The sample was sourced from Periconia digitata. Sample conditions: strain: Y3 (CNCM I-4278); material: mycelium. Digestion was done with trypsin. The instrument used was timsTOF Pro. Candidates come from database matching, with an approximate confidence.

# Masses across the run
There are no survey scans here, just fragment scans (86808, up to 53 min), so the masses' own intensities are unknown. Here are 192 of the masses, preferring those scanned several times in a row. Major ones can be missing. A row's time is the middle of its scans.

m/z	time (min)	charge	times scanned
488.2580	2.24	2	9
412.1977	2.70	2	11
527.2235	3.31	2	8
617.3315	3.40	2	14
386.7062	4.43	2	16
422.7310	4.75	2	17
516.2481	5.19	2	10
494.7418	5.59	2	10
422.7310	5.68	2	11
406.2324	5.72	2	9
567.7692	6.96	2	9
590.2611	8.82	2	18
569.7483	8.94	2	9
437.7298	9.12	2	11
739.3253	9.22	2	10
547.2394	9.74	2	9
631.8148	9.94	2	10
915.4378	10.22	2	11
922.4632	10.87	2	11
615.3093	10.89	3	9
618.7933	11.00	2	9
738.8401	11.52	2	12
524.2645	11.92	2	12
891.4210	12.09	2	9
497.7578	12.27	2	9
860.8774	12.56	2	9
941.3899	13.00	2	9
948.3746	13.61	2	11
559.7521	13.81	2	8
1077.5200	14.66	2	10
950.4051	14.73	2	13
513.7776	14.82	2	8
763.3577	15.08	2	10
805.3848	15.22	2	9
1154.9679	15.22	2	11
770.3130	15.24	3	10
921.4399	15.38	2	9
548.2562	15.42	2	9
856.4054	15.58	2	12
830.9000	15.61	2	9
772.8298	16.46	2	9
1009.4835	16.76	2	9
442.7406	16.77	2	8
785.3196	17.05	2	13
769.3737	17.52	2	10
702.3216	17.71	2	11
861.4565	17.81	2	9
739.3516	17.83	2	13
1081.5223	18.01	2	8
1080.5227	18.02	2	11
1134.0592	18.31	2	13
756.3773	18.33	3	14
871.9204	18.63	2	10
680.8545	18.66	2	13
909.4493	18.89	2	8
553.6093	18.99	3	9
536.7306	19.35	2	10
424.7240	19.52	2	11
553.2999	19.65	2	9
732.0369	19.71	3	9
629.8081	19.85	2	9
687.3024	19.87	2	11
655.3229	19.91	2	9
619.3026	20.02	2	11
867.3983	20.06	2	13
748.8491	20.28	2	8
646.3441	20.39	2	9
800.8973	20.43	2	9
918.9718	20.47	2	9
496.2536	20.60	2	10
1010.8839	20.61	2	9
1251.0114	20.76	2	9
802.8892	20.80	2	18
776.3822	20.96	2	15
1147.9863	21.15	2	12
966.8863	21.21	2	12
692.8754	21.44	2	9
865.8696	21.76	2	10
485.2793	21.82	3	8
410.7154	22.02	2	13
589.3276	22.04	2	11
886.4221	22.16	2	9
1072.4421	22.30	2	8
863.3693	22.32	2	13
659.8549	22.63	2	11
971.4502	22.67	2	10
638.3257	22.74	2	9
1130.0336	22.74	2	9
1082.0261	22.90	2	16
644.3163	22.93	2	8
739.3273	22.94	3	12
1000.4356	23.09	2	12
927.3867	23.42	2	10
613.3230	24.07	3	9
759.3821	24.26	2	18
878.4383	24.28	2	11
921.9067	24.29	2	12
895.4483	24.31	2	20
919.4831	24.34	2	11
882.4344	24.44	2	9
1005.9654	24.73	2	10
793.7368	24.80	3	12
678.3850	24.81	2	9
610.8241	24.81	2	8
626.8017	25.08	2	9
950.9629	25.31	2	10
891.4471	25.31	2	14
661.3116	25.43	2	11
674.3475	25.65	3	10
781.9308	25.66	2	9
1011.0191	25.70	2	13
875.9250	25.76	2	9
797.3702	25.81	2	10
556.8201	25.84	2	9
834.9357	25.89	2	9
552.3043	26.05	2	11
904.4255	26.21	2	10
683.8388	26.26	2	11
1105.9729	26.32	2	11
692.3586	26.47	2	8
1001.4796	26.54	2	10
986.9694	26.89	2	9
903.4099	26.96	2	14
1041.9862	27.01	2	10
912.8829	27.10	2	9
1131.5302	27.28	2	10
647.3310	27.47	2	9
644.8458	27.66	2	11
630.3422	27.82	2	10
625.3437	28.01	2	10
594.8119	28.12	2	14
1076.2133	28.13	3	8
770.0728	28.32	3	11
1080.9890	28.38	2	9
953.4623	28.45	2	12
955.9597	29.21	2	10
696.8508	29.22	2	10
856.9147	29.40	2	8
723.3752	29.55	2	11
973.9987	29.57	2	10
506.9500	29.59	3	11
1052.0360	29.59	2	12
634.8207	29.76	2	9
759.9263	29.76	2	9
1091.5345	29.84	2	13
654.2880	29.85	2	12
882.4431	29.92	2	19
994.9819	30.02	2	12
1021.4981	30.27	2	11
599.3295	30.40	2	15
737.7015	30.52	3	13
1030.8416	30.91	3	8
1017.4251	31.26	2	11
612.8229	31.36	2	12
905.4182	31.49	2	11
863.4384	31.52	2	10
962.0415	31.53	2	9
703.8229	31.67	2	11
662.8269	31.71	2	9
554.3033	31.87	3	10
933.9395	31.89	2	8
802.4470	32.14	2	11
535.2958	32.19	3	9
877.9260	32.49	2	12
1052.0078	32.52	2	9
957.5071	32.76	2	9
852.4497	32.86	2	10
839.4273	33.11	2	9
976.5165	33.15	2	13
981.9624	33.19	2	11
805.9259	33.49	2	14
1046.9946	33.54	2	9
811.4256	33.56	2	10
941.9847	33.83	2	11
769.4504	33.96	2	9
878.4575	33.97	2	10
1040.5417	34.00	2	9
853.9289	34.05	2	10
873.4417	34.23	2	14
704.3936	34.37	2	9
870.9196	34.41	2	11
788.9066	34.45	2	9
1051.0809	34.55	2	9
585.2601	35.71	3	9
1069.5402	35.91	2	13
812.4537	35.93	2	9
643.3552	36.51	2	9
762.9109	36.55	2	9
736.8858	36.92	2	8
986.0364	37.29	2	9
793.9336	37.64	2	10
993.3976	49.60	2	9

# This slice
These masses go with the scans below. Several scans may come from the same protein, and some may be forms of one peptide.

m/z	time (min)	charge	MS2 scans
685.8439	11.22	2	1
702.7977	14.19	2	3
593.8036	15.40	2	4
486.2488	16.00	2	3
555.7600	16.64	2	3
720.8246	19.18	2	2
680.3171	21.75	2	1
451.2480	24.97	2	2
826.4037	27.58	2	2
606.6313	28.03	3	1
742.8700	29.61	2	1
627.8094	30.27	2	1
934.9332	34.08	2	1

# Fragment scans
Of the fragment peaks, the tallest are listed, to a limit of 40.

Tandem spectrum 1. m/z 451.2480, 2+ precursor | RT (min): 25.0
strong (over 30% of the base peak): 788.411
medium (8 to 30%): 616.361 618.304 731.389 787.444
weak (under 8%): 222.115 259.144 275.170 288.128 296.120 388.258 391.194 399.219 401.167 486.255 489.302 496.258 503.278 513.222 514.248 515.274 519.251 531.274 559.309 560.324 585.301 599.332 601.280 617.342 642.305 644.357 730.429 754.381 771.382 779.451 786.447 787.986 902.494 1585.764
Annotated peaks:
| m/z | ion |
|---|---|
| 275.17 | y2 |
| 388.26 | y3 |
| 399.22 | b4 |
| 401.17 | internal-GLDD |
| 486.26 | y4-NH3 |
| 503.28 | y4 |
| 514.25 | b5 |
| 601.28 | y5-NH3 |
| 618.30 | y5 |
| 731.39 | y6 |
| 771.38 | y7-NH3 |
| 788.41 | y7 |
Leading candidate: LGLDDLQK, 99%
Protein: Uncharacterized protein (PDIGIT_LOCUS3848, A0A9W4U6S4)

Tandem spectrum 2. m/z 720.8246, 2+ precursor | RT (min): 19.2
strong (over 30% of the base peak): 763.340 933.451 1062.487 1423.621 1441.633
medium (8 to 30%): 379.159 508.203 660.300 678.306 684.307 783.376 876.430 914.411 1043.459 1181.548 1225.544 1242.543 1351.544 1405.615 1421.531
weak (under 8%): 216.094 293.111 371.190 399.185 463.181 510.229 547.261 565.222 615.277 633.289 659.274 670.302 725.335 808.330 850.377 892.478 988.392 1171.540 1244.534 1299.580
Annotated peaks:
| m/z | ion |
|---|---|
| 216.09 | b2 |
| 293.11 | internal-YE |
| 379.16 | b3 |
| 508.20 | b4 |
| 547.26 | y5 |
| 565.22 | b5 |
| 659.27 | y6-NH3 |
| 660.30 | b6-H2O |
| 670.30 | y12 2+ |
| 678.31 | b6 |
| 763.34 | y7 |
| 876.43 | y8 |
| 933.45 | y9 |
| 1062.49 | y10 |
| 1225.54 | y11 |
Leading candidate: TNYEGISEEVDGK, 99%
Protein: Uncharacterized protein (PDIGIT_LOCUS3848, A0A9W4U6S4)
Probably co-isolated: AQAQEMVYQSMR/2 at m/z 721.33, with y5 684.31, y6 783.38, y7 914.41, y8 1043.46

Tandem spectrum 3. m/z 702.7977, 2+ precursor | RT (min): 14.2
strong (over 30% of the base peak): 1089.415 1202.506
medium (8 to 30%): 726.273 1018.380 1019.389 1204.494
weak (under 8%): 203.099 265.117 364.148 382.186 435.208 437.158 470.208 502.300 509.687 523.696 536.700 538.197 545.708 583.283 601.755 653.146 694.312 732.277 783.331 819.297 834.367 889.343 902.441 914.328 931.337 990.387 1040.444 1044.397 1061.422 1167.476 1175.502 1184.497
Annotated peaks:
| m/z | ion |
|---|---|
| 203.10 | y2 |
| 364.15 | internal-YEA |
| 509.69 | b9 2+ |
| 536.70 | b10-NH3 2+ |
| 601.76 | b11 2+ |
| 726.27 | b7 |
| 889.34 | b8 |
| 990.39 | a9 |
| 1018.38 | b9 |
| 1019.39 | b9 isotope |
| 1061.42 | a10 |
| 1089.42 | b10 |
| 1184.50 | b11-H2O |
| 1202.51 | b11 |
Leading candidate: ASHNNSDYEAIPS, 90%
Protein: Cardiolipin synthase N-terminal domain-containing protein (PDIGIT_LOCUS10000, A0A9W4UJL8)

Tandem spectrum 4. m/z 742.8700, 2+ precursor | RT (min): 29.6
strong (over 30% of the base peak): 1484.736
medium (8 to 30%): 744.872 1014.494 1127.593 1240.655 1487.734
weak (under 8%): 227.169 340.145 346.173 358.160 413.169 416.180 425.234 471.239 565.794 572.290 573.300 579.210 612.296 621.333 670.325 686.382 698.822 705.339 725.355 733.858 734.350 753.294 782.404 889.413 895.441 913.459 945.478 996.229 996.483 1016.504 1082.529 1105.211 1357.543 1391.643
Annotated peaks:
| m/z | ion |
|---|---|
| 340.15 | b3-H2O |
| 358.16 | b3 |
| 471.24 | b4 |
| 572.29 | b5 |
| 733.86 | precursor-H2O 2+ |
| 734.35 | precursor-NH3 2+ |
| 782.40 | y7 |
| 895.44 | y8-H2O |
| 913.46 | y8 |
| 996.48 | y9-H2O |
| 1014.49 | y9 |
| 1127.59 | y10 |
| 1240.66 | y11 |
| 1484.74 | precursor |
Leading candidate: DELLTMIQHGAEK, 90%
Protein: Uncharacterized protein (PDIGIT_LOCUS3848, A0A9W4U6S4)

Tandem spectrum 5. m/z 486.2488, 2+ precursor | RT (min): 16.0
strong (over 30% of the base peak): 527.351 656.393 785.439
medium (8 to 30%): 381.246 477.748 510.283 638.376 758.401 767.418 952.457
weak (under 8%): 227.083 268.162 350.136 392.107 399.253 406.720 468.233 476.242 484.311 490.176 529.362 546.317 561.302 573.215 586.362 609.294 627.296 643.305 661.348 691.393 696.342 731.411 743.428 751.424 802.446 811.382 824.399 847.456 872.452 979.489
Annotated peaks:
| m/z | ion |
|---|---|
| 477.75 | precursor-NH3 2+ |
| 527.35 | y5 |
| 638.38 | y6-H2O |
| 656.39 | y6 |
| 767.42 | y7-H2O |
| 785.44 | y7 |
Leading candidate: GEEEPGLLK, 90%
Protein: Tetratricopeptide repeat and J domain-containing co-chaperone DNJ1 (PDIGIT_LOCUS12178, A0A9W4UNP3)

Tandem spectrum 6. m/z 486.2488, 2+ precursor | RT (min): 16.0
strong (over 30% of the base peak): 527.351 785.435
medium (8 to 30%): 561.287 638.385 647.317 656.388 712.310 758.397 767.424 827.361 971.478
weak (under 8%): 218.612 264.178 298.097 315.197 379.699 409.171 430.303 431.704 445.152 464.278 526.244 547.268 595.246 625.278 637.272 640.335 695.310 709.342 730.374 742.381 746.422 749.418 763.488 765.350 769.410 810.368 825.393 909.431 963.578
The same precursor as scan 5 and at about the same time. The peaks in common include scan 5's y5, y6 and y7.
Annotated peaks:
| m/z | ion |
|---|---|
| 264.18 | y5 2+ |
| 298.10 | b3-H2O |
| 430.30 | y4 |
| 445.15 | b4 |
| 527.35 | y5 |
| 638.39 | y6-H2O |
| 656.39 | y6 |
| 712.31 | b7 |
| 767.42 | y7-H2O |
| 785.44 | y7 |
| 825.39 | b8 |
Leading candidate: GEEEPGLLK, 99%
Protein: Tetratricopeptide repeat and J domain-containing co-chaperone DNJ1 (PDIGIT_LOCUS12178, A0A9W4UNP3)

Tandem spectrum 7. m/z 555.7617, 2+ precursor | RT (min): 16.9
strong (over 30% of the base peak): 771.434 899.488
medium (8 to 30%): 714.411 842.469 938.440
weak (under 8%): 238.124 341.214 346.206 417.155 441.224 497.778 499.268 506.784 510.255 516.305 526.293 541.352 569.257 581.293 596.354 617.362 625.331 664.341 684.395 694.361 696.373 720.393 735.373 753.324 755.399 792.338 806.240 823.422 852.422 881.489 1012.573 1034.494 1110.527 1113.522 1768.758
Annotated peaks:
| m/z | ion |
|---|---|
| 417.16 | b4 |
| 510.26 | y4 |
| 581.29 | y5 |
| 823.42 | y7 |
| 938.44 | y8 |
| 1110.53 | precursor |
Leading candidate: TADEIAEYAK, 90%
Protein: Uncharacterized protein (PDIGIT_LOCUS3848, A0A9W4U6S4)

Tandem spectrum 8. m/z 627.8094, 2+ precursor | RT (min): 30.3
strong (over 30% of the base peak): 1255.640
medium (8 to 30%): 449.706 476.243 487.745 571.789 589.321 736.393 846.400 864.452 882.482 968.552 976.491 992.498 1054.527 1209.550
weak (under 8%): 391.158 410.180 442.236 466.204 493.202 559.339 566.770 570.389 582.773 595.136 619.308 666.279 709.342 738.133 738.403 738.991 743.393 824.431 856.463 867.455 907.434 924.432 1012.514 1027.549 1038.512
Annotated peaks:
| m/z | ion |
|---|---|
| 391.16 | b3 |
| 476.24 | y5 |
| 487.75 | y9-H2O 2+ |
| 589.32 | y6 |
| 666.28 | b5 |
| 736.39 | y7 |
| 864.45 | y8 |
| 992.50 | y9 |
Leading candidate: DFQQFLNGSAK, 99%
Protein: Uncharacterized protein (PDIGIT_LOCUS3848, A0A9W4U6S4)

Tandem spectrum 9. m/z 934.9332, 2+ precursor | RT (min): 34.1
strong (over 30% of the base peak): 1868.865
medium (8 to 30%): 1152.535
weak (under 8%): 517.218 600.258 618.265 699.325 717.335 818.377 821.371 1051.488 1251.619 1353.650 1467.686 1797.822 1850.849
Annotated peaks:
| m/z | ion |
|---|---|
| 517.22 | b6 |
| 600.26 | b7-H2O |
| 618.27 | b7 |
| 699.33 | b8-H2O |
| 717.34 | b8 |
| 818.38 | b9 |
| 821.37 | y15 2+ |
| 1051.49 | y9 |
| 1152.54 | y10 |
| 1251.62 | y11 |
| 1467.69 | y13 |
| 1797.82 | y17 |
| 1868.87 | precursor |
Leading candidate: AGVSSDTVTDDDFDAILK, 90%
Protein: Uncharacterized protein (PDIGIT_LOCUS3848, A0A9W4U6S4)

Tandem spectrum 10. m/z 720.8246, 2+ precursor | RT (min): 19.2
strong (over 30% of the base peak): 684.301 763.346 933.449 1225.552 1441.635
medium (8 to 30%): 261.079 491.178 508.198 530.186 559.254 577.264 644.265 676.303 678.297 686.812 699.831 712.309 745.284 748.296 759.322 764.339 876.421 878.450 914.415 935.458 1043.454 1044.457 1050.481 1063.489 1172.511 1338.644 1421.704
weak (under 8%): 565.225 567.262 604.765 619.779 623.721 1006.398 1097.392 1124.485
Same precursor as scan 2 and at about the same time. Recurring here: scan 2's b4, b5, b6, y7, y8, y9 and y11.
Annotated peaks:
| m/z | ion |
|---|---|
| 491.18 | b4-NH3 |
| 508.20 | b4 |
| 565.23 | b5 |
| 604.77 | y11-NH3 2+ |
| 676.30 | y6 |
| 678.30 | b6 |
| 712.31 | precursor-NH3 2+ |
| 748.30 | b7-NH3 |
| 763.35 | y7 |
| 876.42 | y8 |
| 933.45 | y9 |
| 1006.40 | b9-NH3 |
| 1044.46 | y10-H2O |
| 1225.55 | y11 |
Leading candidate: TNYEGISEEVDGK, 90%
Protein: Uncharacterized protein (PDIGIT_LOCUS3848, A0A9W4U6S4)

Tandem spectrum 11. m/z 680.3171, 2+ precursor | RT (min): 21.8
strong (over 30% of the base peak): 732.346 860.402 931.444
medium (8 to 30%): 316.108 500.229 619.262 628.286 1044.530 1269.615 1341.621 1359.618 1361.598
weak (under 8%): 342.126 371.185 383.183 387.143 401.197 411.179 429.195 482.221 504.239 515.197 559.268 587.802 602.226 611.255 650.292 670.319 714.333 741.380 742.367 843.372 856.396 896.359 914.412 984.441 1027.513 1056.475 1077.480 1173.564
Annotated peaks:
| m/z | ion |
|---|---|
| 316.11 | b3 |
| 401.20 | a4 |
| 411.18 | b4-H2O |
| 429.20 | b4 |
| 482.22 | b5-H2O |
| 500.23 | b5 |
| 504.24 | y4 |
| 602.23 | y5-NH3 |
| 611.26 | b6-NH3 |
| 619.26 | y5 |
| 628.29 | b6 |
| 714.33 | y6-H2O |
| 732.35 | y6 |
| 741.38 | b7 |
| 843.37 | y7-NH3 |
| 856.40 | b8 |
| 860.40 | y7 |
| 914.41 | y8-NH3 |
| 931.44 | y8 |
| 1027.51 | y9-NH3 |
| 1044.53 | y9 |
| 1056.48 | b10 |
| 1173.56 | y10 |
| 1359.62 | precursor |
Leading candidate: ADEIAQLDEAER, 99%
Protein: Tetratricopeptide repeat and J domain-containing co-chaperone DNJ1 (PDIGIT_LOCUS12178, A0A9W4UNP3)

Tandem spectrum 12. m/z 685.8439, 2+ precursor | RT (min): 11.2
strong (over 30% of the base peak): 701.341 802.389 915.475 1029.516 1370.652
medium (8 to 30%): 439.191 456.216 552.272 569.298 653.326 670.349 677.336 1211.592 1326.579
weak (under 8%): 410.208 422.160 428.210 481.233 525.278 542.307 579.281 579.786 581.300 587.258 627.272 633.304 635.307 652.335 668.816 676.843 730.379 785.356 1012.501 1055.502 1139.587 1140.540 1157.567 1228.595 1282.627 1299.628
Annotated peaks:
| m/z | ion |
|---|---|
| 439.19 | b5-NH3 |
| 456.22 | b5 |
| 552.27 | b6-NH3 |
| 569.30 | b6 |
| 579.28 | y10 2+ |
| 587.26 | y5-NH3 |
| 652.34 | b7-H2O |
| 653.33 | b7-NH3 |
| 670.35 | b7 |
| 676.84 | precursor-H2O 2+ |
| 677.34 | precursor-NH3 2+ |
| 701.34 | y6 |
| 785.36 | y7-NH3 |
| 802.39 | y7 |
| 915.48 | y8 |
| 1012.50 | y9-NH3 |
| 1029.52 | y9 |
| 1140.54 | y10-NH3 |
| 1157.57 | y10 |
| 1211.59 | y11-NH3 |
| 1228.60 | y11 |
| 1282.63 | y12-NH3 |
| 1299.63 | y12 |
Leading candidate: AAAQNLTPEEAQK, 99%
Protein: Tetratricopeptide repeat and J domain-containing co-chaperone DNJ1 (PDIGIT_LOCUS12178, A0A9W4UNP3)

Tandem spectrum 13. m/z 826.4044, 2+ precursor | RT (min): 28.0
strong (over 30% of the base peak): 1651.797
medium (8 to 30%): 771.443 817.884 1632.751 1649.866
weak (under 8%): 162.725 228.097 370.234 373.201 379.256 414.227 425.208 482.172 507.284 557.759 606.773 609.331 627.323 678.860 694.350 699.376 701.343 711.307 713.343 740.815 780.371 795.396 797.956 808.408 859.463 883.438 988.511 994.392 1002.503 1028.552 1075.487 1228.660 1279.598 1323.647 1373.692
Annotated peaks:
| m/z | ion |
|---|---|
| 373.20 | y3 |
| 557.76 | b9-H2O 2+ |
| 694.35 | b6 |
| 795.40 | y6 |
| 817.88 | precursor-NH3 2+ |
| 1279.60 | b10 |
| 1323.65 | y10 |
| 1651.80 | precursor |
Leading candidate: QVTIHDYQFFPEK, 90%
Protein: Uncharacterized protein (PDIGIT_LOCUS3848, A0A9W4U6S4)

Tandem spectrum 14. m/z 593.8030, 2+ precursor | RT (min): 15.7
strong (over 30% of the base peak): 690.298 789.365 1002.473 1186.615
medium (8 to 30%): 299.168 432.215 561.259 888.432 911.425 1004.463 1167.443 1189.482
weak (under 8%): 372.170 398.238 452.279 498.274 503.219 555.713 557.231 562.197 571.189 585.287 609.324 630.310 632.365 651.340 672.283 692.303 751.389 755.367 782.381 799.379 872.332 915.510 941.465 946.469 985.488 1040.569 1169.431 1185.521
Annotated peaks:
| m/z | ion |
|---|---|
| 299.17 | b3 |
| 398.24 | b4 |
| 432.22 | y4 |
| 561.26 | y5 |
| 585.29 | precursor-NH3 2+ |
| 672.28 | y6-H2O |
| 690.30 | y6 |
| 789.37 | y7 |
| 888.43 | y8 |
| 1002.47 | y9 |
Leading candidate: AINVVEEGEAR, 99%
Protein: Uncharacterized protein (PDIGIT_LOCUS3848, A0A9W4U6S4)

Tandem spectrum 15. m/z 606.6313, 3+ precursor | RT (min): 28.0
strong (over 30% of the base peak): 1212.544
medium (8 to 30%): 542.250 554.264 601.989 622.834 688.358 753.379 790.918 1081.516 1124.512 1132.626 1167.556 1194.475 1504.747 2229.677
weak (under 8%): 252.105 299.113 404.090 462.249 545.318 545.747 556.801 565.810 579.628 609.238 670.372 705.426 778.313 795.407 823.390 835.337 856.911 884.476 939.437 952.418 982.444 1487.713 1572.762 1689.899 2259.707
Annotated peaks:
| m/z | ion |
|---|---|
| 565.81 | y10 2+ |
| 622.83 | y11 2+ |
| 688.36 | y12 2+ |
| 1487.71 | y13-NH3 |
| 1504.75 | y13 |
Leading candidate: EALEMNPESLHGLIHK, 50%
Protein: Tetratricopeptide repeat and J domain-containing co-chaperone DNJ1 (PDIGIT_LOCUS12178, A0A9W4UNP3), if the peptide is right

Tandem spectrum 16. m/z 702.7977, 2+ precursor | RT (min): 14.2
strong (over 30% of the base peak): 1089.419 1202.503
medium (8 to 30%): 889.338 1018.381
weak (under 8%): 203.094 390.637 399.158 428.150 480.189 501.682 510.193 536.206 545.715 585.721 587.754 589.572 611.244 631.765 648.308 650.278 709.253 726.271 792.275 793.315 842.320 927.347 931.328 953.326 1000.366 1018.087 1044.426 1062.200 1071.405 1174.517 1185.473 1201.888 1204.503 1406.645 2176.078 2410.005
Same precursor as scan 3 and at about the same time. Recurring here: scan 3's b7, b8, b9, b10 and b11.
Annotated peaks:
| m/z | ion |
|---|---|
| 536.21 | b10-H2O 2+ |
| 611.24 | b6 |
| 650.28 | b12 2+ |
| 709.25 | b7-NH3 |
| 726.27 | b7 |
| 889.34 | b8 |
| 1000.37 | b9-H2O |
| 1018.38 | b9 |
| 1071.41 | b10-H2O |
| 1089.42 | b10 |
| 1185.47 | b11-NH3 |
| 1202.50 | b11 |
Leading candidate: ASHNNSDYEAIPS, 99%
Protein: Cardiolipin synthase N-terminal domain-containing protein (PDIGIT_LOCUS10000, A0A9W4UJL8)

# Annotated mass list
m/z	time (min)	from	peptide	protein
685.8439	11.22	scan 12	AAAQNLTPEEAQK	Tetratricopeptide repeat and J domain-containing co-chaperone DNJ1 (A0A9W4UNP3)
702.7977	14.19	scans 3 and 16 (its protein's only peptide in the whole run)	ASHNNSDYEAIPS	Cardiolipin synthase N-terminal domain-containing protein (A0A9W4UJL8) (rests on one peptide)
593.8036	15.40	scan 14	AINVVEEGEAR	Uncharacterized protein (A0A9W4U6S4)
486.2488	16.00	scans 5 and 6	GEEEPGLLK	Tetratricopeptide repeat and J domain-containing co-chaperone DNJ1 (A0A9W4UNP3)
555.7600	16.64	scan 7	TADEIAEYAK	Uncharacterized protein (A0A9W4U6S4)
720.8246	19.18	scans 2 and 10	TNYEGISEEVDGK	Uncharacterized protein (A0A9W4U6S4)
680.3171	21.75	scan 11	ADEIAQLDEAER	Tetratricopeptide repeat and J domain-containing co-chaperone DNJ1 (A0A9W4UNP3)
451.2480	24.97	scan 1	LGLDDLQK	Uncharacterized protein (A0A9W4U6S4)
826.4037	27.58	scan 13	QVTIHDYQFFPEK	Uncharacterized protein (A0A9W4U6S4)
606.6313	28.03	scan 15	EALEMNPESLHGLIHK (uncertain)	Tetratricopeptide repeat and J domain-containing co-chaperone DNJ1 (A0A9W4UNP3), if the peptide is right
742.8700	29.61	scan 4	DELLTMIQHGAEK	Uncharacterized protein (A0A9W4U6S4)
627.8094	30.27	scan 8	DFQQFLNGSAK	Uncharacterized protein (A0A9W4U6S4)
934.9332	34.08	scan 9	AGVSSDTVTDDDFDAILK	Uncharacterized protein (A0A9W4U6S4)

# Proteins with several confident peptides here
- Scans 1, 2, 4, 7, 8, 9, 10, 13 and 14: 8 peptides of Uncharacterized protein (PDIGIT_LOCUS3848, A0A9W4U6S4). These scans cover residues 666-678, 686-703, 719-726, 793-805, 878-888, 892-914 and 929-939 of its 1121 residues.
- Scans 5, 6, 11 and 12: 3 peptides of Tetratricopeptide repeat and J domain-containing co-chaperone DNJ1 (PDIGIT_LOCUS12178, A0A9W4UNP3). These scans cover residues 237-248, 388-396 and 541-553 of its 628 residues. Scan 15 may belong here too.